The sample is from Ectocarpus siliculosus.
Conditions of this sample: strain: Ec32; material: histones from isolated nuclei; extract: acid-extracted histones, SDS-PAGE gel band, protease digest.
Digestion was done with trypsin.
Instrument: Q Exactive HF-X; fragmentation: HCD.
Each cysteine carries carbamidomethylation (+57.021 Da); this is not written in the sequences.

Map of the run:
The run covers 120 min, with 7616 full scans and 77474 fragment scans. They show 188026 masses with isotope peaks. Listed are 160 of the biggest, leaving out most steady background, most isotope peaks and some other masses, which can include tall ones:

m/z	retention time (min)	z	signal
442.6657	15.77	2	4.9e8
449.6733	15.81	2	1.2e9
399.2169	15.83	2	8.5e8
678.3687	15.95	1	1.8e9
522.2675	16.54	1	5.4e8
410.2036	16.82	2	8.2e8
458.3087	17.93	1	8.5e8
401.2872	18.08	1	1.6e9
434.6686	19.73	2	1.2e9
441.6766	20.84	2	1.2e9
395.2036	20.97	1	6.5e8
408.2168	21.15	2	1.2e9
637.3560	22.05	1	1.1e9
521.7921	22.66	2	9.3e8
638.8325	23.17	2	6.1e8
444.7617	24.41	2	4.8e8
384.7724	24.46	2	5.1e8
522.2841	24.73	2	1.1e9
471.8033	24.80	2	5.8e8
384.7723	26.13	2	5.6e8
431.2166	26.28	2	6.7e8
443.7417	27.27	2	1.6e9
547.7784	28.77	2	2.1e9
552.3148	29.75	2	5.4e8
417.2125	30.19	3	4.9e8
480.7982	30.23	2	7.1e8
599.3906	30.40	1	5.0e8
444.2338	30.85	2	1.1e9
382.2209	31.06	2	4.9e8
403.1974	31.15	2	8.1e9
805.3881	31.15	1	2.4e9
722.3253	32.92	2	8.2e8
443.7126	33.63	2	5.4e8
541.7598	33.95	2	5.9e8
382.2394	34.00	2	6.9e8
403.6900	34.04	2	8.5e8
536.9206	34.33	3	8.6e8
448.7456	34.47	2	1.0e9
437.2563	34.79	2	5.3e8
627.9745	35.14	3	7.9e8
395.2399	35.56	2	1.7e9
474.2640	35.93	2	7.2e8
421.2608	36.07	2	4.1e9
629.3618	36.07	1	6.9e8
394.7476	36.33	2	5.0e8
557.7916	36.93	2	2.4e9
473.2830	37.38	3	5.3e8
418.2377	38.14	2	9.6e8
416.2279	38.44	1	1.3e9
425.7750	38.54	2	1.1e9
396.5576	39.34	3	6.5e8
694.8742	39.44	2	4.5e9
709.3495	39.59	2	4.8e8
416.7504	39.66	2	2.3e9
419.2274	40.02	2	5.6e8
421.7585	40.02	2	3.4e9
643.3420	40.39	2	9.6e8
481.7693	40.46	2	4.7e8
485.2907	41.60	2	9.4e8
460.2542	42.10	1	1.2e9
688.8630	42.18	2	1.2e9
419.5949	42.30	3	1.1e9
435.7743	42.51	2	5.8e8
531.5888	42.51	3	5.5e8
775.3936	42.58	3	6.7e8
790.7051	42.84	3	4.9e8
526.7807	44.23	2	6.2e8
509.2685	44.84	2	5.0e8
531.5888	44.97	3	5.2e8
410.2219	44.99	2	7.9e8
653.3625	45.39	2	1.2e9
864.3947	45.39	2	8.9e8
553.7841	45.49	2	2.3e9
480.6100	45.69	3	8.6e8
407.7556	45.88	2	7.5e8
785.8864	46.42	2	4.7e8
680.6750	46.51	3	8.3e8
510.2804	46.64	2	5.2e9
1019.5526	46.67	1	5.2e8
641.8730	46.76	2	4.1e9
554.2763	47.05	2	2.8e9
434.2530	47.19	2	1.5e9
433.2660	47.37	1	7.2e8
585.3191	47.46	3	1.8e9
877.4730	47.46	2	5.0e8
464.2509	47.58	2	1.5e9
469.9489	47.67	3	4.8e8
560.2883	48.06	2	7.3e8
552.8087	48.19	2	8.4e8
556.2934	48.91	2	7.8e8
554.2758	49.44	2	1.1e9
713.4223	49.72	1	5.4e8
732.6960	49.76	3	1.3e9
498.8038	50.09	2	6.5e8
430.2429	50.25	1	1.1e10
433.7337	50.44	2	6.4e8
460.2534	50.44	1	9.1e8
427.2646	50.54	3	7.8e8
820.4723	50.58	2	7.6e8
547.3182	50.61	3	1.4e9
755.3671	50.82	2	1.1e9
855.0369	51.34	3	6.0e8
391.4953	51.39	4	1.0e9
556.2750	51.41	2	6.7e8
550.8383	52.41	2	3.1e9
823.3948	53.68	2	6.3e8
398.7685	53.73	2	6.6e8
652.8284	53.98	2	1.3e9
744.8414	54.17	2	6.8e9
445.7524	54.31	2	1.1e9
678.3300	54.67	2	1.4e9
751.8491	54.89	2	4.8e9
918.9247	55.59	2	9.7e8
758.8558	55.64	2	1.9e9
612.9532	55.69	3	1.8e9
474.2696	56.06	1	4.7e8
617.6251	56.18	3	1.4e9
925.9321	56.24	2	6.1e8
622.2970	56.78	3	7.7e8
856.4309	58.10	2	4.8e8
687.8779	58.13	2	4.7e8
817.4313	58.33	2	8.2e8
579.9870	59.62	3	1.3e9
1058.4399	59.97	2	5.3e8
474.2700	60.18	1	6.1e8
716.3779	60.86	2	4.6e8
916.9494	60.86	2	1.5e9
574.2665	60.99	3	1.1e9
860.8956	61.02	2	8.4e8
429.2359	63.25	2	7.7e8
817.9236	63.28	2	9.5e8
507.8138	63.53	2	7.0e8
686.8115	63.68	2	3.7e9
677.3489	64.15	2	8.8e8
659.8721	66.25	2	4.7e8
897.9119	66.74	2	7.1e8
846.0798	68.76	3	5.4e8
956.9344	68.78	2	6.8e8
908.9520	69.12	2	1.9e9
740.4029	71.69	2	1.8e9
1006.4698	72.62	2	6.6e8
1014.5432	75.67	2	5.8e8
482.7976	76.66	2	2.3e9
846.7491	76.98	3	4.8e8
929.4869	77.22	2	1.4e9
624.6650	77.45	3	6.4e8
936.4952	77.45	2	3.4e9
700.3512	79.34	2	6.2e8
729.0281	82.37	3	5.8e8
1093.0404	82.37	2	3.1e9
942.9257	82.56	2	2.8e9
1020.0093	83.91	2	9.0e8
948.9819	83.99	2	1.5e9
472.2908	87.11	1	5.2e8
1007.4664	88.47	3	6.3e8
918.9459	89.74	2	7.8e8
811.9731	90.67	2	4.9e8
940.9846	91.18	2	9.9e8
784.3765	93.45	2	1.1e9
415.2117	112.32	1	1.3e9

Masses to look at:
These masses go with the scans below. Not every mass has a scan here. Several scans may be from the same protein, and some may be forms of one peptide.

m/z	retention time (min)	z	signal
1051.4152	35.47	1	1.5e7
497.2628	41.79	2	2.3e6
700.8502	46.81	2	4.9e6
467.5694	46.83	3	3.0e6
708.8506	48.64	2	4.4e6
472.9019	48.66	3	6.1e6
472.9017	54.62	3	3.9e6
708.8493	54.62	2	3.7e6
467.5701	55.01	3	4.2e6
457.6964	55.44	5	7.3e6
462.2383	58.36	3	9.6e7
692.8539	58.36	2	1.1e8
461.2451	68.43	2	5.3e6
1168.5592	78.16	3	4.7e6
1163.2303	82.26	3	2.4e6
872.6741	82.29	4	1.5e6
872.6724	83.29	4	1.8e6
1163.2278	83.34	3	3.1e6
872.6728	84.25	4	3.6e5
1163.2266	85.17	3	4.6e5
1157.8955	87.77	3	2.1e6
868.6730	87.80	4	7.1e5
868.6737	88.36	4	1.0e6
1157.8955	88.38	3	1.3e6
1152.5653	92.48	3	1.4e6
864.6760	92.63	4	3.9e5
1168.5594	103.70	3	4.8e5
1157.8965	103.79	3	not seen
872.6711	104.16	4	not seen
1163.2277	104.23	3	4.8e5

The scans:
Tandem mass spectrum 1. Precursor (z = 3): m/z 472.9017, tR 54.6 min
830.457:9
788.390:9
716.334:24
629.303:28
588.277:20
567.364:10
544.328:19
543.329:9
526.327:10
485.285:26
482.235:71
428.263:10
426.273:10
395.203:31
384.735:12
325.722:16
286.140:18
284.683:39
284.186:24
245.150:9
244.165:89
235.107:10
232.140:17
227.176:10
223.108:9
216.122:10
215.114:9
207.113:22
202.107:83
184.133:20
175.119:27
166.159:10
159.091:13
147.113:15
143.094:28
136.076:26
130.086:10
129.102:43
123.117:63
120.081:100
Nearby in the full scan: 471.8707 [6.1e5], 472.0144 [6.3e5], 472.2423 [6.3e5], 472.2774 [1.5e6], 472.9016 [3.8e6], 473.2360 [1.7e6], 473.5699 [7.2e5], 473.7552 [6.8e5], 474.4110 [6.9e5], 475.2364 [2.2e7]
What it could be:
- KGPW(+31.99)SLSFSYGR [85%]
Source protein: Fructose-bisphosphate aldolase (FBA1, D7FNZ9)
Peak assignments: immonium F at 120.081, immonium Y at 136.076, immonium W at 159.091, y1 at 175.119, y2-17 at 215.114, y2 at 232.140, y3 at 395.203, y4 at 482.235, b5 at 588.277, y5 at 629.303, y6 at 716.334, b7 at 788.390

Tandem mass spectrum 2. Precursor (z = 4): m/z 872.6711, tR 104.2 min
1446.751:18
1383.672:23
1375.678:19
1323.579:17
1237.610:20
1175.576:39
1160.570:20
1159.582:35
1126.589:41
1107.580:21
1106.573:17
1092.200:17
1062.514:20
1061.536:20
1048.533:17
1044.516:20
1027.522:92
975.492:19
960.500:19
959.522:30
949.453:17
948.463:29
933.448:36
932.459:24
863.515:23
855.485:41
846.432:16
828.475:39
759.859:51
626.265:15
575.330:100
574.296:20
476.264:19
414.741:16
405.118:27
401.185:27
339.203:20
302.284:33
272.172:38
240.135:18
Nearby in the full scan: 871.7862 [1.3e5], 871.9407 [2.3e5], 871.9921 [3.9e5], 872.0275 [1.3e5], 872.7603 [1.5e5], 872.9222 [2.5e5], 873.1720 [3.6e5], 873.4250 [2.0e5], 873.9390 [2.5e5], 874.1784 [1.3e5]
What it could be:
- HVPAAVPGVMFLSGGM(+15.99)SEEEASINLNLM(+15.99)NSTPR [85%]
Source protein: Fructose-bisphosphate aldolase (FBA1, D7FNZ9)
Peak assignments: PAA internal at 240.135, y2 at 272.172, VPAA internal at 339.203, b9^2 at 414.741, b5 at 476.264, y5 at 574.296, b6 at 575.330, b9 at 828.475, y8 at 948.463, b10 at 959.522, y9-17 at 1044.516, y9 at 1061.536, b11 at 1106.573, b11 iso1 at 1107.580, y10 at 1175.576, y12 at 1375.678, y13 at 1446.751

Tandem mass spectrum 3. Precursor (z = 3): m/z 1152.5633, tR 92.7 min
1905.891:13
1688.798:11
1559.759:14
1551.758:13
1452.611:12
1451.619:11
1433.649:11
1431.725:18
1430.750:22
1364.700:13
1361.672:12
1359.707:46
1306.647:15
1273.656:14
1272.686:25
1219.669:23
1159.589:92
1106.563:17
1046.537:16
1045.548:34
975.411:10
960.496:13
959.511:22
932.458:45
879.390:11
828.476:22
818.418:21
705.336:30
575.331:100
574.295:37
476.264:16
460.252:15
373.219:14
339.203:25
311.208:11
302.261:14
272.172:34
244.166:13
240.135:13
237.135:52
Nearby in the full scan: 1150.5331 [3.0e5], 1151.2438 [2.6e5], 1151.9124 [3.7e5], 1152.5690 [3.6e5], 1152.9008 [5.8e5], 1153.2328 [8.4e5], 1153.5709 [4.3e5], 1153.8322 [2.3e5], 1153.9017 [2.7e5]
Relative to scan 2, the neutral mass is about 31.99 Da lighter. Recurring here: scan 2's b5, b6, b9, b10, y2 and y5.
What it could be:
- HVPAAVPGVMFLSGGMSEEEASINLNLMNSTPR [99%]
Source protein: Fructose-bisphosphate aldolase (FBA1, D7FNZ9)
Peak assignments: b2 at 237.135, PAA internal at 240.135, y2 at 272.172, VPAA internal at 339.203, y3 at 373.219, y4 at 460.252, b5 at 476.264, y5 at 574.295, b6 at 575.331, y6 at 705.336, y7 at 818.418, b9 at 828.476, y8 at 932.458, b10 at 959.511, y9 at 1045.548, y10 at 1159.589, b12 at 1219.669, y11 at 1272.686, y12 at 1359.707, y13 at 1430.750

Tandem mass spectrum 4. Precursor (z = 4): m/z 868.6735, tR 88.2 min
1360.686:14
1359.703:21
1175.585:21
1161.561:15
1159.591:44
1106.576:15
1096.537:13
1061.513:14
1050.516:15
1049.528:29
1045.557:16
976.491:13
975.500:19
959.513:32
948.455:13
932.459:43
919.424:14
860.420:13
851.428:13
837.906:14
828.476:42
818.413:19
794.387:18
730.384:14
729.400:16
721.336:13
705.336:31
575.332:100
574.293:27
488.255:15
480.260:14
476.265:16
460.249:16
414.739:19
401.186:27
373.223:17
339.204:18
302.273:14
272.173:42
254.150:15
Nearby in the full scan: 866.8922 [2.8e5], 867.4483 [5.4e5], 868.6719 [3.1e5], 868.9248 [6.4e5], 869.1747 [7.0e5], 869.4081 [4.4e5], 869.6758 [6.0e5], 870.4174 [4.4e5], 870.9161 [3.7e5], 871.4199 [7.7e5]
Relative to scan 2, the neutral mass is about 15.99 Da lighter. The peaks in common include that scan's b5, b6, b9, b9^2, b10, b11, y2 and y5. Shifted by that mass: scan 2's y8 to 932.459, y9 to 1045.557, y10 to 1159.591, y12 to 1359.703.
What it could be:
- HVPAAVPGVMFLSGGM(+15.99)SEEEASINLNLMNSTPR [98%]
Source protein: Fructose-bisphosphate aldolase (FBA1, D7FNZ9)
Peak assignments: VPG internal at 254.150, y2 at 272.173, VPAA internal at 339.204, y3 at 373.223, b9^2 at 414.739, y4 at 460.249, b5 at 476.265, b10^2 at 480.260, y5 at 574.293, b6 at 575.332, y6 at 705.336, b8 at 729.400, y7 at 818.413, b9 at 828.476, y8 at 932.459, b10 at 959.513, y9 at 1045.557, b11 at 1106.576, y10 at 1159.591, y12 at 1359.703

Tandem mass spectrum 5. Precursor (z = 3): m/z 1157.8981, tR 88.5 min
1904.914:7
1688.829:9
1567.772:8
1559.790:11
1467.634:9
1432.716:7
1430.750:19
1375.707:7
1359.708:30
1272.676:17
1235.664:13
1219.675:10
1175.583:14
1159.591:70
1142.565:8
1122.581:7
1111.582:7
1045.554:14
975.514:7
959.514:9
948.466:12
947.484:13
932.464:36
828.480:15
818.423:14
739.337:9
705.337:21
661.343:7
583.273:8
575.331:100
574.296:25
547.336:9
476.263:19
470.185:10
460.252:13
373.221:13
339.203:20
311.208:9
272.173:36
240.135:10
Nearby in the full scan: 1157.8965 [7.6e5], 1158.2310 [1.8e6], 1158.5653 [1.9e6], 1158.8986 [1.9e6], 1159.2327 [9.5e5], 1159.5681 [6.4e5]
Same neutral mass as scan 4, in a different charge state and at about the same time. A modification may sit on another residue here, which would move the fragments between the two sites. The peaks in common include scan 4's y4, y5, y6, y7, y8, y9, y10 and y12.
What it could be:
- HVPAAVPGVM(+15.99)FLSGGMSEEEASINLNLMNSTPR [98%]
Source protein: Fructose-bisphosphate aldolase (FBA1, D7FNZ9)
Peak assignments: PAA internal at 240.135, y2 at 272.173, VPAA internal at 339.203, y3 at 373.221, y4 at 460.252, b5 at 476.263, a6 at 547.336, y5 at 574.296, b6 at 575.331, PGVM(+15.99)FL internal at 661.343, y6 at 705.337, y7 at 818.423, b9 at 828.480, y8 at 932.464, b10 at 975.514, y9 at 1045.554, b11 at 1122.581, y10-17 at 1142.565, y10 at 1159.591, b12 at 1235.664, y11 at 1272.676, y12 at 1359.708, y13 at 1430.750, y14 at 1559.790, b16 at 1567.772, y15 at 1688.829, y17 at 1904.914

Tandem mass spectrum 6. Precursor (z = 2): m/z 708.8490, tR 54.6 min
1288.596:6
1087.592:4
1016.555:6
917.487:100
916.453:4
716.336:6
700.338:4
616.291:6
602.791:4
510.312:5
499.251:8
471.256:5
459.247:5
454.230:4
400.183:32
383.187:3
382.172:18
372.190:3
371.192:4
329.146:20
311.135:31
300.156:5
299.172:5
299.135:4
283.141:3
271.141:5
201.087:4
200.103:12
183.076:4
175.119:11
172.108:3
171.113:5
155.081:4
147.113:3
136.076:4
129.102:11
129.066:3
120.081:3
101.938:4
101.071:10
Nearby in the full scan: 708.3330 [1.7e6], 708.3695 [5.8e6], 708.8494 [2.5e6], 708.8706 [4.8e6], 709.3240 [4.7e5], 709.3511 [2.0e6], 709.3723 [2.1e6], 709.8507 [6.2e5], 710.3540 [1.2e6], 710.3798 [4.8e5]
What it could be:
- KGPW(+31.99)SLSFSYGR [35%]
Source protein: Fructose-bisphosphate aldolase (FBA1, D7FNZ9), if the peptide is right
Peak assignments: immonium F at 120.081, immonium Y at 136.076, y1 at 175.119, y10^2 at 616.291, prec-17^2 at 700.338, y6 at 716.336, y8 at 916.453, y11 at 1288.596

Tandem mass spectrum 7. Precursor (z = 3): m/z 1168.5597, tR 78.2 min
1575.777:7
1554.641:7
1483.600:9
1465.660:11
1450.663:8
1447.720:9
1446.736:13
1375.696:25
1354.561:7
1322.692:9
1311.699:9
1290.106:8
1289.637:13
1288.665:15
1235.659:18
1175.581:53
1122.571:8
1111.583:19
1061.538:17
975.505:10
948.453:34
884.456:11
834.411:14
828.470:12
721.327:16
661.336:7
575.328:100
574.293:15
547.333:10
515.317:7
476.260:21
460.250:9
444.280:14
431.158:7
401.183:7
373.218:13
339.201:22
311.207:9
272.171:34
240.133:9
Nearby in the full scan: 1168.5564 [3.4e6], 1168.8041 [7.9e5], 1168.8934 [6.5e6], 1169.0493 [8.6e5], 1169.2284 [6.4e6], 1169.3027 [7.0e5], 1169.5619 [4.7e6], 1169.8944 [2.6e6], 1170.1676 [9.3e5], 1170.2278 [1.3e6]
What it could be:
- HVPAAVPGVM(+31.99)FLSGGMSEEEASINLNLM(+15.99)NSTPR [50%]
- HVPAAVPGVMFLSGGM(+31.99)SEEEASINLNLM(+15.99)NSTPR [35%]
Source protein: Fructose-bisphosphate aldolase (FBA1, D7FNZ9)
Peak assignments, assuming the first: PAA internal at 240.133, y2 at 272.171, VPAA internal at 339.201, y3 at 373.218, y4 at 460.250, b5 at 476.260, a6 at 547.333, y5 at 574.293, b6 at 575.328, y6 at 721.327, b9 at 828.470, y7 at 834.411, y8-64 at 884.456, y8 at 948.453, y9 at 1061.538, y10-64 at 1111.583, y10 at 1175.581, y11 at 1288.665, y12-64 at 1311.699, y12 at 1375.696, y13 at 1446.736, y14 at 1575.777

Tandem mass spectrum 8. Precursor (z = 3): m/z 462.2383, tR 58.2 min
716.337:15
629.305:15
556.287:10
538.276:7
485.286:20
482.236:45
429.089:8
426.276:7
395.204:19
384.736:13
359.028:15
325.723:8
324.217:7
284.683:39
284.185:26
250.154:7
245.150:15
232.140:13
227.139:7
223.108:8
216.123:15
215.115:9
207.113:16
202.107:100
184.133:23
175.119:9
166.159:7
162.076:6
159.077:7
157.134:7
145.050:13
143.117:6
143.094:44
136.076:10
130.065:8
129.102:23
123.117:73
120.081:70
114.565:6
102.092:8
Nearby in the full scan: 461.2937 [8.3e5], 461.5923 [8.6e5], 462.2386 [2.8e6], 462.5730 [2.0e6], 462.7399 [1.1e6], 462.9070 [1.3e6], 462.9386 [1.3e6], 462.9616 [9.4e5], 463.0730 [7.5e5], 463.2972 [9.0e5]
Against scan 1, the neutral mass is about 31.99 Da lighter. Shared peaks include scan 1's y1, y2, y3, y4, y5 and y6. Shifted by that mass: that scan's b5 to 556.287.
What it could be:
- KGPWSLSFSYGR [99%]
Source protein: Fructose-bisphosphate aldolase (FBA1, D7FNZ9)
Peak assignments: immonium F at 120.081, immonium Y at 136.076, y1 at 175.119, y2-17 at 215.115, y2 at 232.140, y3 at 395.204, y4 at 482.236, b5-18 at 538.276, b5 at 556.287, y5 at 629.305, y6 at 716.337

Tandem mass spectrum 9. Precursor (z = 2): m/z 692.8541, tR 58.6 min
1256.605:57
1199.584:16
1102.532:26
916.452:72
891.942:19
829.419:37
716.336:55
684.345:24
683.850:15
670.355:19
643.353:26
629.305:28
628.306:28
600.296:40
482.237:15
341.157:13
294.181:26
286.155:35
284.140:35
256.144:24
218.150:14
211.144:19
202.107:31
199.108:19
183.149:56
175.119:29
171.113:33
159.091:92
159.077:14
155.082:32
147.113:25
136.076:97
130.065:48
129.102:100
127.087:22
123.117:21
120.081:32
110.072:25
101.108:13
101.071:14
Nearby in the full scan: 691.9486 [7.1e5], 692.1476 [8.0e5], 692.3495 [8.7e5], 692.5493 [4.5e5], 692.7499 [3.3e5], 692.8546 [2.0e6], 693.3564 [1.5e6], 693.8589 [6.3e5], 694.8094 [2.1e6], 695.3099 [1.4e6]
Same neutral mass as scan 8, in a different charge state and at about the same time. The peaks in common include that scan's y1, y4, y5 and y6.
What it could be:
- KGPWSLSFSYGR [99%]
Source protein: Fructose-bisphosphate aldolase (FBA1, D7FNZ9)
Peak assignments: a1 at 101.108, immonium F at 120.081, GP-28 internal at 127.087, immonium Y at 136.076, GP internal at 155.082, immonium W at 159.091, y1 at 175.119, PW-28 internal at 256.144, PW internal at 284.140, y4 at 482.237, y10^2 at 600.296, y5 at 629.305, prec-18^2 at 683.850, prec-17^2 at 684.345, y6 at 716.336, y7 at 829.419, y8 at 916.452, y9 at 1102.532, y10 at 1199.584, y11 at 1256.605

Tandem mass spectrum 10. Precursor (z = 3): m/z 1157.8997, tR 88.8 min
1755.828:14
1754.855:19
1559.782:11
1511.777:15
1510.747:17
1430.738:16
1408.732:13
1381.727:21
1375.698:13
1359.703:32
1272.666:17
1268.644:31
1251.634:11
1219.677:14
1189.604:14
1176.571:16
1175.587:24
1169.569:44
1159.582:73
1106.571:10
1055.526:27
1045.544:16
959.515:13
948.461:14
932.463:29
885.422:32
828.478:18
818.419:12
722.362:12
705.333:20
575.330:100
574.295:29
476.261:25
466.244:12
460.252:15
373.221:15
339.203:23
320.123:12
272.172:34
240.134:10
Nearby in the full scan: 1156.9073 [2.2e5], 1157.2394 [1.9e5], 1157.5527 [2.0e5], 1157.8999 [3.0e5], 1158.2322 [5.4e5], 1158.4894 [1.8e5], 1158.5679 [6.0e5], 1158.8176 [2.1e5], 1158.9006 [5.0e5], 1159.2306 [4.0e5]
The same precursor as scan 5 and at about the same time. A modification may sit on another residue here, which would move the fragments between the two sites. Recurring here: scan 5's y7, y8, y9, y10, y11, y12, y13 and y14.
What it could be:
- HVPAAVPGVMFLSGGM(+15.99)SEEEASINLNLMNSTPR [99%]
Source protein: Fructose-bisphosphate aldolase (FBA1, D7FNZ9)
Peak assignments: PAA internal at 240.134, y2 at 272.172, VPAA internal at 339.203, y3 at 373.221, y4 at 460.252, b5 at 476.261, y5 at 574.295, b6 at 575.330, y6 at 705.333, y7 at 818.419, b9 at 828.478, y8 at 932.463, b10 at 959.515, y9 at 1045.544, b11 at 1106.571, y10 at 1159.582, b12 at 1219.677, y11 at 1272.666, y12 at 1359.703, y13 at 1430.738, y14 at 1559.782

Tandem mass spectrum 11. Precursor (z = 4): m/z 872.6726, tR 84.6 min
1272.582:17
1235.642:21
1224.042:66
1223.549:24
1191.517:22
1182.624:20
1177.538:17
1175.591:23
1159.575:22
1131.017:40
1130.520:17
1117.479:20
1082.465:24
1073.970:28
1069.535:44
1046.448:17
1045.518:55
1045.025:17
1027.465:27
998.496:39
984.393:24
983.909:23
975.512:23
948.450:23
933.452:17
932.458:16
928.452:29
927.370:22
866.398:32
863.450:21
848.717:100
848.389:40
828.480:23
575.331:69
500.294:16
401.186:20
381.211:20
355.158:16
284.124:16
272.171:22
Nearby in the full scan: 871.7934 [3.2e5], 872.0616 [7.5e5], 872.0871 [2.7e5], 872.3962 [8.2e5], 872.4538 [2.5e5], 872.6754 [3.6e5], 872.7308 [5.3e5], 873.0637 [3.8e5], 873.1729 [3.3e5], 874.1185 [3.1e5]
What it could be:
- HVPAAVPGVM(+15.99)FLSGGMSEEEASINLNLM(+15.99)NSTPR [50%]
- HVPAAVPGVM(+15.99)FLSGGM(+15.99)SEEEASINLNLMNSTPR [10%]
Source protein: Fructose-bisphosphate aldolase (FBA1, D7FNZ9), if the peptide is right
Peak assignments, assuming the first: y2 at 272.171, b6 at 575.331, b9 at 828.480, y8 at 948.450, b10 at 975.512, y10 at 1175.591, b12 at 1235.642

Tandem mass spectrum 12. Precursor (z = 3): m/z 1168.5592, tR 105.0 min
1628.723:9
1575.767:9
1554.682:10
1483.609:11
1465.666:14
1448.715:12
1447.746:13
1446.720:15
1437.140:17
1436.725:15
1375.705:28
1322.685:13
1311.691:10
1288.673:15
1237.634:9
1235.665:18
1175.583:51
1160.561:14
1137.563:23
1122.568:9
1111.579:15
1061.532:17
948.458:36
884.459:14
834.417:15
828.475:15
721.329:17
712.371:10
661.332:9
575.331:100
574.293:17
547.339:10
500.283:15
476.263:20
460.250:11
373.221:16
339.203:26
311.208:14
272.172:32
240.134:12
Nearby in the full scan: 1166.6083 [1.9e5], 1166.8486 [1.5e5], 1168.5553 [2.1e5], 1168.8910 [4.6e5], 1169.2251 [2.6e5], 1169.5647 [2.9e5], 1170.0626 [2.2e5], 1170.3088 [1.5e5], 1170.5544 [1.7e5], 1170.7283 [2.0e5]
Against scan 2, this peptide measures about 16.00 Da heavier. Recurring here: scan 2's b9, y2, y5, y8, y9, y10, y12 and y13.
What it could be:
- HVPAAVPGVM(+31.99)FLSGGMSEEEASINLNLM(+15.99)NSTPR [50%]
- HVPAAVPGVMFLSGGM(+31.99)SEEEASINLNLM(+15.99)NSTPR [35%]
Source protein: Fructose-bisphosphate aldolase (FBA1, D7FNZ9)
Peak assignments, assuming the first: PAA internal at 240.134, y2 at 272.172, VPAA internal at 339.203, y3 at 373.221, y4 at 460.250, b5 at 476.263, a6 at 547.339, y5 at 574.293, b6 at 575.331, y6 at 721.329, b9 at 828.475, y7 at 834.417, y8-64 at 884.459, y8 at 948.458, y9 at 1061.532, y10 at 1175.583, y11 at 1288.673, y12 at 1375.705, y13 at 1446.720, y14 at 1575.767

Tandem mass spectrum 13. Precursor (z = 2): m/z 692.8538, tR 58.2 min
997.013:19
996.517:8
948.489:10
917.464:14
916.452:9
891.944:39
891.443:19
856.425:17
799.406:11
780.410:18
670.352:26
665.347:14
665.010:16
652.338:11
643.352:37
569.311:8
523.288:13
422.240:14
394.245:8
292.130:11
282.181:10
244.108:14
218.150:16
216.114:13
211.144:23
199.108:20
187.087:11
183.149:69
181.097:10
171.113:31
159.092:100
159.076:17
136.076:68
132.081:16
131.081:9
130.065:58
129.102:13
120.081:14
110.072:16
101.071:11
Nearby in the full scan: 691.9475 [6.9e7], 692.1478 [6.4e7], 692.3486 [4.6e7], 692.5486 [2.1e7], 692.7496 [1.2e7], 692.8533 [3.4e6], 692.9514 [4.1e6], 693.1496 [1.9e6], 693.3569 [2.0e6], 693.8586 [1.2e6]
What it could be: no reliable match
Seems to contain ions of: TPPAGVFYQGWSATPIANGSLGHDIHHPRGDAK, 5+, precursor 691.75. Ions: b2 at 199.108, y2 at 218.150, b6 at 523.288, y6 at 643.352, b7 at 670.352, y7 at 780.410, y8 at 917.464

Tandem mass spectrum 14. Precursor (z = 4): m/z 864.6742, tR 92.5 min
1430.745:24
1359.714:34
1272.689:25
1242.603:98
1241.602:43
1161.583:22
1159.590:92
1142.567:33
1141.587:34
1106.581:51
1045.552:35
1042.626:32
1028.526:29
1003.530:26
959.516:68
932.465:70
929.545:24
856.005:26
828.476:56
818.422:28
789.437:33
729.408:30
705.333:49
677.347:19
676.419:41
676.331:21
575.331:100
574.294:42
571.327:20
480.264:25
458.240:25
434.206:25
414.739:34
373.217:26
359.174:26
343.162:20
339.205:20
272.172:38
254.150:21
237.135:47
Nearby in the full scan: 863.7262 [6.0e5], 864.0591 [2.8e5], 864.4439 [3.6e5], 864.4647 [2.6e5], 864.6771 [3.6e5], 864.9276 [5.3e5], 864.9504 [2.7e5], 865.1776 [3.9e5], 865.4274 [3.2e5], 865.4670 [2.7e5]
Same neutral mass as scan 3, in a different charge state and at about the same time. Shared peaks include scan 3's y6, y7, y8, y9, y10, y11, y12 and y13.
What it could be:
- HVPAAVPGVMFLSGGMSEEEASINLNLMNSTPR [99%]
Source protein: Fructose-bisphosphate aldolase (FBA1, D7FNZ9)
Peak assignments: b2 at 237.135, VPG internal at 254.150, y2 at 272.172, VPAA internal at 339.205, NLM internal at 359.174, y3 at 373.217, b9^2 at 414.739, b10^2 at 480.264, y5 at 574.294, b6 at 575.331, y6 at 705.333, b8 at 729.408, y7 at 818.422, b9 at 828.476, y8 at 932.465, b10 at 959.516, y9-17 at 1028.526, y9 at 1045.552, b11 at 1106.581, y10-18 at 1141.587, y10-17 at 1142.567, y10 at 1159.590, y11 at 1272.689, y12 at 1359.714, y13 at 1430.745

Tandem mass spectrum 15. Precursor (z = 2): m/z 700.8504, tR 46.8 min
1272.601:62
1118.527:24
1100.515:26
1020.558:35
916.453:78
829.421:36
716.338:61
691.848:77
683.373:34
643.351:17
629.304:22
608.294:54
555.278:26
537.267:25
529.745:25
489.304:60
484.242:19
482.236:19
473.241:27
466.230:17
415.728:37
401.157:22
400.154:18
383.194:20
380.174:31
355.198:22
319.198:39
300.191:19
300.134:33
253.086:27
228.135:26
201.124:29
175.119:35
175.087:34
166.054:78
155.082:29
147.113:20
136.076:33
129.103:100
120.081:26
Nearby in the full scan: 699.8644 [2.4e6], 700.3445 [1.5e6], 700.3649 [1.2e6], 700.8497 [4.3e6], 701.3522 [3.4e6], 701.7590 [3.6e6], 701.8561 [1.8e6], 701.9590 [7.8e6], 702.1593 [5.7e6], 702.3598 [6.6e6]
Relative to scan 9, this peptide measures about 15.99 Da heavier. Shared peaks include that scan's y1, y4, y5, y6, y7 and y8. Shifted by that mass, divided by the ion's charge: scan 9's y9 to 1118.527, y10^2 to 608.294, y11 to 1272.601.
What it could be:
- KGPW(+15.99)SLSFSYGR [90%]
Source protein: Fructose-bisphosphate aldolase (FBA1, D7FNZ9)
Peak assignments: immonium F at 120.081, immonium Y at 136.076, y1 at 175.119, y4 at 482.236, y10^2 at 608.294, y5 at 629.304, prec-18^2 at 691.848, y6 at 716.338, y7 at 829.421, y8 at 916.453, y9-18 at 1100.515, y9 at 1118.527, y11 at 1272.601

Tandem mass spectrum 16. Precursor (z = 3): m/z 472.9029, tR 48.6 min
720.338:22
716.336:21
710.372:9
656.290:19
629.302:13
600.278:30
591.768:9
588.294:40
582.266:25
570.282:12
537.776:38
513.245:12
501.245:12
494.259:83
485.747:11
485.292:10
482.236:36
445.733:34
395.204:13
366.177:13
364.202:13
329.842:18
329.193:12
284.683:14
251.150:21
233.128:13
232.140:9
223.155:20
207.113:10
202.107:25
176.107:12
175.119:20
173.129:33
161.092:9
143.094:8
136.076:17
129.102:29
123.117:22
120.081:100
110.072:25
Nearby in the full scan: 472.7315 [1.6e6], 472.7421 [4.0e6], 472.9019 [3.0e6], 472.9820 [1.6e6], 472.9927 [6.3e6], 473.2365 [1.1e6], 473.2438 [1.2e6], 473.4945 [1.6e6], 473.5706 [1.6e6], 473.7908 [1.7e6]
Same precursor as scan 1, but 6 min earlier. Shared peaks include scan 1's y1, y2, y3, y4, y5 and y6.
What it could be:
- KGPW(+31.99)SLSFSYGR [80%]
Source protein: Fructose-bisphosphate aldolase (FBA1, D7FNZ9), if the peptide is right
Peak assignments: immonium F at 120.081, immonium Y at 136.076, y1 at 175.119, y2 at 232.140, y3 at 395.204, y4 at 482.236, b4 at 501.245, y5 at 629.302, y6 at 716.336

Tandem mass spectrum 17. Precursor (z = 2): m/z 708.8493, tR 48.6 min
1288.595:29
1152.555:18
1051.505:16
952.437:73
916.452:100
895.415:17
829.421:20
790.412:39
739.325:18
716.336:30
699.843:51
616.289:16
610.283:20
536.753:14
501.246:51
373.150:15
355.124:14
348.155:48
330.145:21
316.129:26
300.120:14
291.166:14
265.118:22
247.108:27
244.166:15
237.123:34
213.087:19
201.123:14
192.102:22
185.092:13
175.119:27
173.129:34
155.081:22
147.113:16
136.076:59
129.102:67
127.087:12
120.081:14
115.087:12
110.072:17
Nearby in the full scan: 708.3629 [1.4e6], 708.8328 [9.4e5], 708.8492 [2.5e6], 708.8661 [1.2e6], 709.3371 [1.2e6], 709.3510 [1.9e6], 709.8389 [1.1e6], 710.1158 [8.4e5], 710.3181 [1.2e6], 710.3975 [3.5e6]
Relative to scan 9, this peptide measures about 31.99 Da heavier. Recurring here: scan 9's y1, y6, y7 and y8. Shifted by that mass, divided by the ion's charge: scan 9's y10^2 to 616.289, y11 to 1288.595.
What it could be:
- KGPW(+31.99)SLSFSYGR [85%]
Source protein: Fructose-bisphosphate aldolase (FBA1, D7FNZ9)
Peak assignments: immonium F at 120.081, immonium Y at 136.076, y1 at 175.119, GPW(+31.99) internal at 373.150, b4 at 501.246, y10^2 at 616.289, prec-18^2 at 699.843, y6 at 716.336, y7 at 829.421, y8 at 916.452, y11 at 1288.595

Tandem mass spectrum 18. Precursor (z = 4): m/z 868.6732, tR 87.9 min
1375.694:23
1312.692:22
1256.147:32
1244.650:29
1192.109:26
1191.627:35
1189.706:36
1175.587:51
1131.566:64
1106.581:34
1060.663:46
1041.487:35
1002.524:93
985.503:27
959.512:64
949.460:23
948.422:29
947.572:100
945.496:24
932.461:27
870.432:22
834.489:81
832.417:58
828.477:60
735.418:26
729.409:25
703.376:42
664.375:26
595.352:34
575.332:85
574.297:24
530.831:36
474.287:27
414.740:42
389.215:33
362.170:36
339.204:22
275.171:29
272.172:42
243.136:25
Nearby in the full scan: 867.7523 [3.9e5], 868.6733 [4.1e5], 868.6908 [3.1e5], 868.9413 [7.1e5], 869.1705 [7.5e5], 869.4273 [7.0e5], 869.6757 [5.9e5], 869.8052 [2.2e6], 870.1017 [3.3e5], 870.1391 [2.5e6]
Same precursor as scan 4 and at about the same time. A modification may sit on another residue here, which would move the fragments between the two sites. Shared peaks include that scan's b6, b8, b9, b9^2, b10, b11, y2 and y5.
What it could be:
- HVPAAVPGVMFLSGGMSEEEASINLNLM(+15.99)NSTPR [85%]
- HVPAAVPGVMFLSGGM(+15.99)SEEEASINLNLMNSTPR [5%]
Source protein: Fructose-bisphosphate aldolase (FBA1, D7FNZ9)
Peak assignments, assuming the first: y2 at 272.172, VPAA internal at 339.204, b9^2 at 414.740, y5 at 574.297, b6 at 575.332, b8 at 729.409, b9 at 828.477, b10 at 959.512, b11 at 1106.581, y10 at 1175.587, y12 at 1375.694

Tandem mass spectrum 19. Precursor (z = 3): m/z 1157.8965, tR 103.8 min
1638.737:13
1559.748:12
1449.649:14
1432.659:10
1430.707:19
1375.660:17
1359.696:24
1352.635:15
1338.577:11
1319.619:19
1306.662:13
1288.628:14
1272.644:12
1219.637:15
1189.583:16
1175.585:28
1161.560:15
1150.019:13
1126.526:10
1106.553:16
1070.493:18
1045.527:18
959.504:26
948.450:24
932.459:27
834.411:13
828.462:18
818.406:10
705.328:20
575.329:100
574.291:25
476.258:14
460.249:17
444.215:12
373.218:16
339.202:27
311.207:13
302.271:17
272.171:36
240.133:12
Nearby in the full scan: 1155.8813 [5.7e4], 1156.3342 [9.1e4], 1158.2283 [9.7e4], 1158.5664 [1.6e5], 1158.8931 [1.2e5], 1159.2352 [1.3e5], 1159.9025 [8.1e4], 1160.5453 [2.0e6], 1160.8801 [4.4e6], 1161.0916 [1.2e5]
The same neutral mass as scan 4, at another charge, but 16 min later. Recurring here: that scan's y2, y3, y4, y5, y6, y7, y8 and y12.
What it could be:
- HVPAAVPGVMFLSGGM(+15.99)SEEEASINLNLMNSTPR [85%]
- HVPAAVPGVM(+15.99)FLSGGMSEEEASINLNLMNSTPR [5%]
Source protein: Fructose-bisphosphate aldolase (FBA1, D7FNZ9)
Peak assignments, assuming the first: PAA internal at 240.133, y2 at 272.171, VPAA internal at 339.202, y3 at 373.218, y4 at 460.249, b5 at 476.258, y5 at 574.291, b6 at 575.329, y6 at 705.328, y7 at 818.406, b9 at 828.462, y8 at 932.459, b10 at 959.504, y9 at 1045.527, b12 at 1219.637, y11 at 1272.644, y12 at 1359.696, b27-17^2 at 1375.660, y14 at 1559.748

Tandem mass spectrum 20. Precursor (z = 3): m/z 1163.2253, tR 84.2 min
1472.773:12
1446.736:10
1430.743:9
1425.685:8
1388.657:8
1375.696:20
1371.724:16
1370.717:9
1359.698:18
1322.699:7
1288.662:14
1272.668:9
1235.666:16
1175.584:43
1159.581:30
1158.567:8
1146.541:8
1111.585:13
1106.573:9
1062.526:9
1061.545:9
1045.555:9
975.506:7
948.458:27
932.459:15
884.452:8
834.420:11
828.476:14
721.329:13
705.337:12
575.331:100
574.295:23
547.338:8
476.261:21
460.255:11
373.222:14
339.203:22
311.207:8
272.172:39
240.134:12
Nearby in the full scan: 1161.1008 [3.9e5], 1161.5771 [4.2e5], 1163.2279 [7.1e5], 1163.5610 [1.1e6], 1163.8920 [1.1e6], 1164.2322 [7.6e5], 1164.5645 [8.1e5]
Same neutral mass as scan 2, in a different charge state, but 20 min earlier. A modification may sit on another residue here, which would move the fragments between the two sites. Recurring here: that scan's b9, y2, y5, y8, y9, y10, y12 and y13.
What it could be:
- HVPAAVPGVM(+15.99)FLSGGMSEEEASINLNLM(+15.99)NSTPR [98%]
Source protein: Fructose-bisphosphate aldolase (FBA1, D7FNZ9)
Peak assignments: PAA internal at 240.134, y2 at 272.172, VPAA internal at 339.203, y3 at 373.222, y4 at 460.255, b5 at 476.261, a6 at 547.338, y5 at 574.295, b6 at 575.331, y6 at 721.329, b9 at 828.476, y7 at 834.420, y8 at 948.458, b10 at 975.506, y9 at 1061.545, y10-64 at 1111.585, y10-17 at 1158.567, y10 at 1175.584, b12 at 1235.666, y11 at 1288.662, b13 at 1322.699, y12 at 1375.696, y13 at 1446.736

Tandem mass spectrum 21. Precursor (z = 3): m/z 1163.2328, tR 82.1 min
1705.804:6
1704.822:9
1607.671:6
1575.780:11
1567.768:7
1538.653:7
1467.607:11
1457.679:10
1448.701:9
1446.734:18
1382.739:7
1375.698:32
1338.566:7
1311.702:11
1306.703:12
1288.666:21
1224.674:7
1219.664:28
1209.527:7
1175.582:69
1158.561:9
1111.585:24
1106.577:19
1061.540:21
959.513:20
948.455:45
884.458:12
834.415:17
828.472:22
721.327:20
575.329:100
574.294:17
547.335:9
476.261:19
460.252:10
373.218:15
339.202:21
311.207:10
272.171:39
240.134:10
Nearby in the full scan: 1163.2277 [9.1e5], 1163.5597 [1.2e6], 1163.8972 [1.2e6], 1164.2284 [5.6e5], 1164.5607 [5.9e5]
Same neutral mass as scan 2, at another charge, but 22 min earlier. The peaks in common include scan 2's b11, y2, y5, y8, y9, y10, y12 and y13.
What it could be:
- HVPAAVPGVMFLSGGM(+15.99)SEEEASINLNLM(+15.99)NSTPR [99%]
Source protein: Fructose-bisphosphate aldolase (FBA1, D7FNZ9)
Peak assignments: PAA internal at 240.134, y2 at 272.171, VPAA internal at 339.202, y3 at 373.218, y4 at 460.252, b5 at 476.261, a6 at 547.335, y5 at 574.294, b6 at 575.329, y6 at 721.327, b9 at 828.472, y7 at 834.415, y8-64 at 884.458, y8 at 948.455, b10 at 959.513, y9 at 1061.540, b11 at 1106.577, y10-64 at 1111.585, y10-17 at 1158.561, y10 at 1175.582, b12 at 1219.664, y11-64 at 1224.674, y11 at 1288.666, b13 at 1306.703, y12-64 at 1311.702, y12 at 1375.698, y13-64 at 1382.739, y13 at 1446.734, b28^2 at 1457.679, b16 at 1567.768, y14 at 1575.780, y15 at 1704.822

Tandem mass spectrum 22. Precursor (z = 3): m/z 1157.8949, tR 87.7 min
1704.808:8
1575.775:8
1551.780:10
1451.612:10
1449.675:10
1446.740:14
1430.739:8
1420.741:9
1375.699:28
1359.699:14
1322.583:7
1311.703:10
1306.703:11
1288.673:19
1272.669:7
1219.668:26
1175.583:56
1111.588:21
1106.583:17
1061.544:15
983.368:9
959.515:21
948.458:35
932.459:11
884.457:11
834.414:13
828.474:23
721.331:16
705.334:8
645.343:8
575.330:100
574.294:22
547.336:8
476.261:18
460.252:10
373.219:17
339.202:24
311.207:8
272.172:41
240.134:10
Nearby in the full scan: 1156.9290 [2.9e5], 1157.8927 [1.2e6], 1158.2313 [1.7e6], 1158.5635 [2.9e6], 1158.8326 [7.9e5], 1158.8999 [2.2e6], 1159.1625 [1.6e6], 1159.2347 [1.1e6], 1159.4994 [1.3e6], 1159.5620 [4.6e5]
Same neutral mass as scan 18, in a different charge state and at about the same time. The peaks in common include scan 18's b6, b9, b10, b11, y2, y5, y10 and y12.
What it could be:
- HVPAAVPGVMFLSGGMSEEEASINLNLM(+15.99)NSTPR [99%]
Source protein: Fructose-bisphosphate aldolase (FBA1, D7FNZ9)
Peak assignments: PAA internal at 240.134, y2 at 272.172, VPAA internal at 339.202, y3 at 373.219, y4 at 460.252, b5 at 476.261, a6 at 547.336, y5 at 574.294, b6 at 575.330, PGVMFL internal at 645.343, y6 at 721.331, b9 at 828.474, y7 at 834.414, y8-64 at 884.457, y8 at 948.458, b10 at 959.515, y9 at 1061.544, b11 at 1106.583, y10-64 at 1111.588, y10 at 1175.583, b12 at 1219.668, y11 at 1288.673, b13 at 1306.703, y12-64 at 1311.703, y12 at 1375.699, b15 at 1420.741, y13 at 1446.740, b16 at 1551.780, y14 at 1575.775, y15 at 1704.808

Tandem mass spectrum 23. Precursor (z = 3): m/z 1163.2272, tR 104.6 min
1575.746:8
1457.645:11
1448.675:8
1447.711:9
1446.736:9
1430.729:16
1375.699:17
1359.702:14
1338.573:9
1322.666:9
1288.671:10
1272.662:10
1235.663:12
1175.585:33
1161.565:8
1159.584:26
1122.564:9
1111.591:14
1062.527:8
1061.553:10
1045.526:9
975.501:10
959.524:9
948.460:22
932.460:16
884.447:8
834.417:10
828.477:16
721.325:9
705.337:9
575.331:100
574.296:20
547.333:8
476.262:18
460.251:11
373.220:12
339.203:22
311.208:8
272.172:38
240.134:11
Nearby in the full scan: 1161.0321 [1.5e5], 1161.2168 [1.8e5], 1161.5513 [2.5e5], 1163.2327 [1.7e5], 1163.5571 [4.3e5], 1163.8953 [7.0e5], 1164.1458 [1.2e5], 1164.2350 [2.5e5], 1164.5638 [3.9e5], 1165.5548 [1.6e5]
The same neutral mass as scan 2, in a different charge state and at about the same time. A modification may sit on another residue here, which would move the fragments between the two sites. Shared peaks include scan 2's b9, y2, y5, y8, y9, y10, y12 and y13.
What it could be:
- HVPAAVPGVM(+15.99)FLSGGMSEEEASINLNLM(+15.99)NSTPR [98%]
Source protein: Fructose-bisphosphate aldolase (FBA1, D7FNZ9)
Peak assignments: PAA internal at 240.134, y2 at 272.172, VPAA internal at 339.203, y3 at 373.220, y4 at 460.251, b5 at 476.262, a6 at 547.333, y5 at 574.296, b6 at 575.331, y6 at 721.325, b9 at 828.477, y7 at 834.417, y8 at 948.460, b10 at 975.501, y9 at 1061.553, y10-64 at 1111.591, b11 at 1122.564, y10 at 1175.585, b12 at 1235.663, y11 at 1288.671, y12 at 1375.699, y13 at 1446.736, b28-18^2 at 1448.675

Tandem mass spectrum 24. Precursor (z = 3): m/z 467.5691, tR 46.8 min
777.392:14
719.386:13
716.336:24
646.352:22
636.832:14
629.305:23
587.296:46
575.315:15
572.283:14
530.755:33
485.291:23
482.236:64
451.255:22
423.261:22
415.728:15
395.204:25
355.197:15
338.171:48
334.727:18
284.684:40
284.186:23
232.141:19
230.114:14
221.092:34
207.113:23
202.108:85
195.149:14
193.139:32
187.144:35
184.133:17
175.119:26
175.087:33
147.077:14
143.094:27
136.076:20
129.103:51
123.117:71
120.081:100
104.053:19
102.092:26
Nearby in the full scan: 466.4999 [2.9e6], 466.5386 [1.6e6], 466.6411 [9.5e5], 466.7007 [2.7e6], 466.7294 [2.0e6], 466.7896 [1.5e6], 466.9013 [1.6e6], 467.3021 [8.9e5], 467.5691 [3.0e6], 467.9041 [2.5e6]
Same neutral mass as scan 15, in a different charge state and at about the same time. The peaks in common include scan 15's y1, y4, y5 and y6.
What it could be:
- KGPW(+15.99)SLSFSYGR [60%]
- KGP(+15.99)WSLSFSYGR [15%]
Source protein: Fructose-bisphosphate aldolase (FBA1, D7FNZ9), if the peptide is right
Peak assignments, assuming the first: immonium F at 120.081, immonium Y at 136.076, y1 at 175.119, y2 at 232.141, y3 at 395.204, y4 at 482.236, b5 at 572.283, y5 at 629.305, y6 at 716.336

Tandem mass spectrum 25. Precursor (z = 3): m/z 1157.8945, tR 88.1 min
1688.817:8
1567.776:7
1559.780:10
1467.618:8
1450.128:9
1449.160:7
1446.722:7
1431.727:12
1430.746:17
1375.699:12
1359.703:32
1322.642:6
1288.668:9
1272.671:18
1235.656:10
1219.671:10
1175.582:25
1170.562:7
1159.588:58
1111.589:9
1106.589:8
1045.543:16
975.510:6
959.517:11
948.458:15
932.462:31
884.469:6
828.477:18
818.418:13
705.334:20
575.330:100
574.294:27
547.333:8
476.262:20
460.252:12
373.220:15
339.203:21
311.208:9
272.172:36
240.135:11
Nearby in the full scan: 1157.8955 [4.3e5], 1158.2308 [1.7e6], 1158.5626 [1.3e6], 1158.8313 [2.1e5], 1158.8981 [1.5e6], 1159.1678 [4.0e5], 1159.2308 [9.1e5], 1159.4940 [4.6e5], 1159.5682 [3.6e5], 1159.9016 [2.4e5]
Same precursor as scan 22 and at about the same time. A modification may sit on another residue here, which would move the fragments between the two sites. Shared peaks include that scan's b9, b10, b11, b12, y2, y3, y4 and y5.
What it could be:
- HVPAAVPGVMFLSGGM(+15.99)SEEEASINLNLMNSTPR [90%]
- HVPAAVPGVM(+15.99)FLSGGMSEEEASINLNLMNSTPR [10%]
Source protein: Fructose-bisphosphate aldolase (FBA1, D7FNZ9)
Peak assignments, assuming the first: PAA internal at 240.135, y2 at 272.172, VPAA internal at 339.203, y3 at 373.220, y4 at 460.252, b5 at 476.262, a6 at 547.333, y5 at 574.294, b6 at 575.330, y6 at 705.334, y7 at 818.418, b9 at 828.477, y8 at 932.462, b10 at 959.517, y9 at 1045.543, b11 at 1106.589, y10 at 1159.588, b12 at 1219.671, y11 at 1272.671, y12 at 1359.703, y13 at 1430.746, y14 at 1559.780, b16 at 1567.776, y15 at 1688.817

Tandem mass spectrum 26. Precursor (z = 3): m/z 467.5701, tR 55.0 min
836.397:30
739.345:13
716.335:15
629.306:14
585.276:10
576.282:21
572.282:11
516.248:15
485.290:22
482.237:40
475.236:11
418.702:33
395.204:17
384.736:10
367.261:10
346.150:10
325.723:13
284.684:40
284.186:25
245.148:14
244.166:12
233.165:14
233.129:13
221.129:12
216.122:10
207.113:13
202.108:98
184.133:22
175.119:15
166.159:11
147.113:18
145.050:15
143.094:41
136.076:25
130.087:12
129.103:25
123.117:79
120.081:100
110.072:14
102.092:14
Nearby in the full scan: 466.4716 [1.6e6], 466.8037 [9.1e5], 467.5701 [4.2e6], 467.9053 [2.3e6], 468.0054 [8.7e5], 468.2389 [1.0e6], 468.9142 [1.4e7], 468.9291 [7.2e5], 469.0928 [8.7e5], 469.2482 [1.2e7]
Same neutral mass as scan 15, in a different charge state, but 8 min later. Shared peaks include that scan's y1, y4, y5 and y6.
What it could be:
- KGPW(+15.99)SLSFSYGR [60%]
- KGP(+15.99)WSLSFSYGR [15%]
Source protein: Fructose-bisphosphate aldolase (FBA1, D7FNZ9), if the peptide is right
Peak assignments, assuming the first: immonium F at 120.081, immonium Y at 136.076, y1 at 175.119, y3 at 395.204, y4 at 482.237, b5 at 572.282, b10-18^2 at 576.282, y5 at 629.306, y6 at 716.335

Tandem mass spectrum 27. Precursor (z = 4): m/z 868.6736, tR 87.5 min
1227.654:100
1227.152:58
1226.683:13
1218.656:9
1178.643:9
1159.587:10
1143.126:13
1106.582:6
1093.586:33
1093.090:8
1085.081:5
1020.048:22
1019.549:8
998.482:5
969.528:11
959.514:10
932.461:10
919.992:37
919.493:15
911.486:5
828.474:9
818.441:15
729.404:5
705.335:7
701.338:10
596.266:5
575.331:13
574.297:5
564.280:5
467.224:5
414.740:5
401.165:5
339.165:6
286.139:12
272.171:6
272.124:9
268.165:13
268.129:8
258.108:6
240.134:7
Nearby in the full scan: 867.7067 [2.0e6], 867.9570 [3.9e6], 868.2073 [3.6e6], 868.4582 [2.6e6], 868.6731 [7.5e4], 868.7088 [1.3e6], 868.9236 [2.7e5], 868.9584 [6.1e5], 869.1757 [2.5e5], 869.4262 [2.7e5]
The same precursor as scan 4. Recurring here: scan 4's b9^2, b10, b11, y2, y5, y6, y8 and y10.
What it could be:
- HVPAAVPGVMFLSGGM(+15.99)SEEEASINLNLMNSTPR [90%]
Source protein: Fructose-bisphosphate aldolase (FBA1, D7FNZ9)
Peak assignments: y2 at 272.171, b9^2 at 414.740, y5 at 574.297, b6 at 575.331, y6 at 705.335, b8 at 729.404, b9 at 828.474, y8 at 932.461, b10 at 959.514, b11 at 1106.582, y10 at 1159.587

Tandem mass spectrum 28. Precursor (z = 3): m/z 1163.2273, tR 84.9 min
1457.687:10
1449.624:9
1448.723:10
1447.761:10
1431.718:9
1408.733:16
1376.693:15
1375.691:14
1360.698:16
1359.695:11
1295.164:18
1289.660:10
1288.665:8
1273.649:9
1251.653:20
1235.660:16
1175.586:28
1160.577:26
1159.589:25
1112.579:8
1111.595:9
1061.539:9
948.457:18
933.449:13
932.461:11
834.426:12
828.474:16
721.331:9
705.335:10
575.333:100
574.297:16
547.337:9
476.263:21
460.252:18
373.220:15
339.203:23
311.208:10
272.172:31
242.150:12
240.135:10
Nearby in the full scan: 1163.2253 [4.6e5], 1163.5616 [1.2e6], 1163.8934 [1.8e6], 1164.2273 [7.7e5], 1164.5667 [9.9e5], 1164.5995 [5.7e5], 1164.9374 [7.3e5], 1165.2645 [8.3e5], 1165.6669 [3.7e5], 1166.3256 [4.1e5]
The same precursor as scan 23, but 20 min earlier. Shared peaks include that scan's y4, y5, y6, y8, y9, y10, y11 and y12.
What it could be:
- HVPAAVPGVM(+15.99)FLSGGMSEEEASINLNLM(+15.99)NSTPR [85%]
- HVPAAVPGVMFLSGGM(+15.99)SEEEASINLNLM(+15.99)NSTPR [5%]
Source protein: Fructose-bisphosphate aldolase (FBA1, D7FNZ9)
Peak assignments, assuming the first: PAA internal at 240.135, AAV internal at 242.150, y2 at 272.172, VPAA internal at 339.203, y3 at 373.220, y4 at 460.252, b5 at 476.263, a6 at 547.337, y5 at 574.297, b6 at 575.333, y6 at 721.331, b9 at 828.474, y8 at 948.457, y9 at 1061.539, y10 at 1175.586, b12 at 1235.660, y11 at 1288.665, y11 iso1 at 1289.660, y12 at 1375.691, y12 iso1 at 1376.693, b28^2 at 1457.687

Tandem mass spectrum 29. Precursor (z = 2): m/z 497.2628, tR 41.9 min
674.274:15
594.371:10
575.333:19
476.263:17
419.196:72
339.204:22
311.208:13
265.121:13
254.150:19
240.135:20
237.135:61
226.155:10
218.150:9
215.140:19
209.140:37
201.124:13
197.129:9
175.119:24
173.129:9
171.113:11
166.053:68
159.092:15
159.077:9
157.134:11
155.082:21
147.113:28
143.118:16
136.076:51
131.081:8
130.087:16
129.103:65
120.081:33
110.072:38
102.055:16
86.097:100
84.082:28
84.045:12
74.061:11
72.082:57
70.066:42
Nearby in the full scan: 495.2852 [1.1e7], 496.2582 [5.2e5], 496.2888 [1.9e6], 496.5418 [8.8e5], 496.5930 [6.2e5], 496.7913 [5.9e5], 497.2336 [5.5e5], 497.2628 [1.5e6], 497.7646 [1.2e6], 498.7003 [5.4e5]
Against scan 3, this peptide measures about 2462.16 Da lighter. Recurring here: that scan's b2, b5 and b6.
What it could be:
- HVPAAVPGVM(+15.99) [99%]
Source protein: Fructose-bisphosphate aldolase (FBA1, D7FNZ9)
Peak assignments: immonium P at 70.066, immonium V at 72.082, y1-64 at 102.055, immonium H at 110.072, y1 at 166.053, y2-64 at 201.124, a2 at 209.140, b2 at 237.135, PAA internal at 240.135, VPG internal at 254.150, y2 at 265.121, VPAA internal at 339.204, y4 at 419.196, b5 at 476.263, b6 at 575.333

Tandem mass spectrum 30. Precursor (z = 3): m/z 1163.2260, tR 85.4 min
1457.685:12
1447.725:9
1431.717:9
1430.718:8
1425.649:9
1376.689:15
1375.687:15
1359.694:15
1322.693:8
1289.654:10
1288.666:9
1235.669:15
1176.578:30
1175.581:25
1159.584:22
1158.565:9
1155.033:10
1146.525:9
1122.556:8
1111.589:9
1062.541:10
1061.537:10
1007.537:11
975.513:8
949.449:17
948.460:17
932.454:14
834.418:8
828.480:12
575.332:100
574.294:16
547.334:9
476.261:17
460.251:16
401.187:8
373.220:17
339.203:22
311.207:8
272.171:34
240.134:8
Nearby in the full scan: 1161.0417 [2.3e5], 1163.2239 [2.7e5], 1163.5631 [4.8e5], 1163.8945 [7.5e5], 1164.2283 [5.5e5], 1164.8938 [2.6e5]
Same neutral mass as scan 2, at another charge, but 19 min earlier. A modification may sit on another residue here, which would move the fragments between the two sites. The peaks in common include that scan's b6, b9, y2, y5, y8, y9, y10 and y12.
What it could be:
- HVPAAVPGVM(+15.99)FLSGGMSEEEASINLNLM(+15.99)NSTPR [99%]
Source protein: Fructose-bisphosphate aldolase (FBA1, D7FNZ9)
Peak assignments: PAA internal at 240.134, y2 at 272.171, VPAA internal at 339.203, y3 at 373.220, PGVM(+15.99) internal at 401.187, y4 at 460.251, b5 at 476.261, a6 at 547.334, y5 at 574.294, b6 at 575.332, b9 at 828.480, y7 at 834.418, y8 at 948.460, b10 at 975.513, y9 at 1061.537, y9 iso1 at 1062.541, y10-64 at 1111.589, b11 at 1122.556, y10-17 at 1158.565, y10 at 1175.581, y10 iso1 at 1176.578, b12 at 1235.669, y11 at 1288.666, b13 at 1322.693, y12 at 1375.687, y12 iso1 at 1376.689, b28^2 at 1457.685

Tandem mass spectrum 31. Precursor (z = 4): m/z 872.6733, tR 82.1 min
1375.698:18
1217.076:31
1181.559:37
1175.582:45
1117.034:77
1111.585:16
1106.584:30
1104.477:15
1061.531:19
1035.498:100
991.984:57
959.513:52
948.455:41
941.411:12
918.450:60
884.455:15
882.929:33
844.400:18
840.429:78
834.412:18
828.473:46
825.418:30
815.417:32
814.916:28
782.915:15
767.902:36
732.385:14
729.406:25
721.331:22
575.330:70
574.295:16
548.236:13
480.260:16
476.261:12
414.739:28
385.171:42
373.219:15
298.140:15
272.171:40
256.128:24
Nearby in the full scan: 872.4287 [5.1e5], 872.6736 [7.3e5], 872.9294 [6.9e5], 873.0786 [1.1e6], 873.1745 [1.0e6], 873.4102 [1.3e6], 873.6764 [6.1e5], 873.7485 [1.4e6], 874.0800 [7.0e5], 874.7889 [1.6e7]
Same neutral mass as scan 28, at another charge, but 3 min earlier. A modification may sit on another residue here, which would move the fragments between the two sites. Recurring here: that scan's y2, y3, y5, y6, y8, y9, y10 and y12.
What it could be:
- HVPAAVPGVMFLSGGM(+15.99)SEEEASINLNLM(+15.99)NSTPR [90%]
Source protein: Fructose-bisphosphate aldolase (FBA1, D7FNZ9)
Peak assignments: y2 at 272.171, y3 at 373.219, b9^2 at 414.739, b5 at 476.261, b10^2 at 480.260, y5 at 574.295, b6 at 575.330, y6 at 721.331, b8 at 729.406, b9 at 828.473, y7 at 834.412, y15-17^2 at 844.400, y8-64 at 884.455, y8 at 948.455, b10 at 959.513, y9 at 1061.531, b11 at 1106.584, y10-64 at 1111.585, y10 at 1175.582, y12 at 1375.698

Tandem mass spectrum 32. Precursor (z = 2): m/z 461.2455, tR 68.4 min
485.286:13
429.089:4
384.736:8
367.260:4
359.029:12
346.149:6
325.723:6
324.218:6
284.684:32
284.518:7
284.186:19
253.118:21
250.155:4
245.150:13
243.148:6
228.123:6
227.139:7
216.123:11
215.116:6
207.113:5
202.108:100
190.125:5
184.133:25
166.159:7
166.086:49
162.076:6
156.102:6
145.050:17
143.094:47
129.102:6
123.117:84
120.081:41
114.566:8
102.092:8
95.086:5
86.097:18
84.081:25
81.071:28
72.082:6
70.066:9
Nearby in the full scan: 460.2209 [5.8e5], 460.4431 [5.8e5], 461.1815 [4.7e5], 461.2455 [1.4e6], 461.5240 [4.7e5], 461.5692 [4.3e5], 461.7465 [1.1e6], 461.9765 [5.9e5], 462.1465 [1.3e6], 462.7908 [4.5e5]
What it could be:
- KGPWSLSF [35%]
Source protein: Fructose-bisphosphate aldolase (FBA1, D7FNZ9), if the peptide is right
Peak assignments: immonium P at 70.066, immonium K-17 at 84.081, immonium L/I at 86.097, immonium F at 120.081, y1 at 166.086, y2 at 253.118

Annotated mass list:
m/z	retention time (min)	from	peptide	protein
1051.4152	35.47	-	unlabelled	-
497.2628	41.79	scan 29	HVPAAVPGVM(+15.99)	FBA1
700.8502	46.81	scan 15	KGPW(+15.99)SLSFSYGR	FBA1
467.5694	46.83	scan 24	KGPW(+15.99)SLSFSYGR (uncertain)	FBA1, if the peptide is right
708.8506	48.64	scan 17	KGPW(+31.99)SLSFSYGR	FBA1
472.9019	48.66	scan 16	KGPW(+31.99)SLSFSYGR (uncertain)	FBA1, if the peptide is right
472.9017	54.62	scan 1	KGPW(+31.99)SLSFSYGR	FBA1
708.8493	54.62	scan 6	KGPW(+31.99)SLSFSYGR (only a guess)	FBA1, if the peptide is right
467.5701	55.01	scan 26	KGPW(+15.99)SLSFSYGR (uncertain)	FBA1, if the peptide is right
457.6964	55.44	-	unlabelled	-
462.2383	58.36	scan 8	KGPWSLSFSYGR	FBA1
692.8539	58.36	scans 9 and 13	KGPWSLSFSYGR	FBA1
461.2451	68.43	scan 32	KGPWSLSF (only a guess)	FBA1, if the peptide is right
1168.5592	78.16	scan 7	HVPAAVPGVM(+31.99)FLSGGMSEEEASINLNLM(+15.99)NSTPR (site uncertain)	FBA1
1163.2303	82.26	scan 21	HVPAAVPGVMFLSGGM(+15.99)SEEEASINLNLM(+15.99)NSTPR	FBA1
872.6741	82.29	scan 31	HVPAAVPGVMFLSGGM(+15.99)SEEEASINLNLM(+15.99)NSTPR	FBA1
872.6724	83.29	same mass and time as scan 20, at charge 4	HVPAAVPGVM(+15.99)FLSGGMSEEEASINLNLM(+15.99)NSTPR	FBA1
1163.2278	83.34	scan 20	HVPAAVPGVM(+15.99)FLSGGMSEEEASINLNLM(+15.99)NSTPR	FBA1
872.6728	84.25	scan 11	HVPAAVPGVM(+15.99)FLSGGMSEEEASINLNLM(+15.99)NSTPR (only a guess)	FBA1, if the peptide is right
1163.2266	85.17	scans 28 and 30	HVPAAVPGVM(+15.99)FLSGGMSEEEASINLNLM(+15.99)NSTPR	FBA1
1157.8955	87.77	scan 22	HVPAAVPGVMFLSGGMSEEEASINLNLM(+15.99)NSTPR	FBA1
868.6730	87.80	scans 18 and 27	HVPAAVPGVMFLSGGM(+15.99)SEEEASINLNLMNSTPR	FBA1
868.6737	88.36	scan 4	HVPAAVPGVMFLSGGM(+15.99)SEEEASINLNLMNSTPR	FBA1
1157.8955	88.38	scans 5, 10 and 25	HVPAAVPGVMFLSGGM(+15.99)SEEEASINLNLMNSTPR	FBA1
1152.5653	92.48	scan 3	HVPAAVPGVMFLSGGMSEEEASINLNLMNSTPR	FBA1
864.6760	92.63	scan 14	HVPAAVPGVMFLSGGMSEEEASINLNLMNSTPR	FBA1
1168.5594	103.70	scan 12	HVPAAVPGVM(+31.99)FLSGGMSEEEASINLNLM(+15.99)NSTPR (site uncertain)	FBA1
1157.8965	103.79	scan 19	HVPAAVPGVMFLSGGM(+15.99)SEEEASINLNLMNSTPR (site uncertain)	FBA1
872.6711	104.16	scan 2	HVPAAVPGVMFLSGGM(+15.99)SEEEASINLNLM(+15.99)NSTPR	FBA1
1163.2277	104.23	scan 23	HVPAAVPGVM(+15.99)FLSGGMSEEEASINLNLM(+15.99)NSTPR	FBA1

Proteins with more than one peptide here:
- Scans 1, 2, 3, 4, 5, 7, 8, 9, 10, 12, 14, 15, 17, 18, 19, 20, 21, 22, 23, 25, 27, 28, 29, 30 and 31: 3 peptides of Fructose-bisphosphate aldolase (FBA1, D7FNZ9). These scans cover residues 295-339 of its 397 residues. Scans 6, 11, 16, 24, 26 and 32 may belong here too.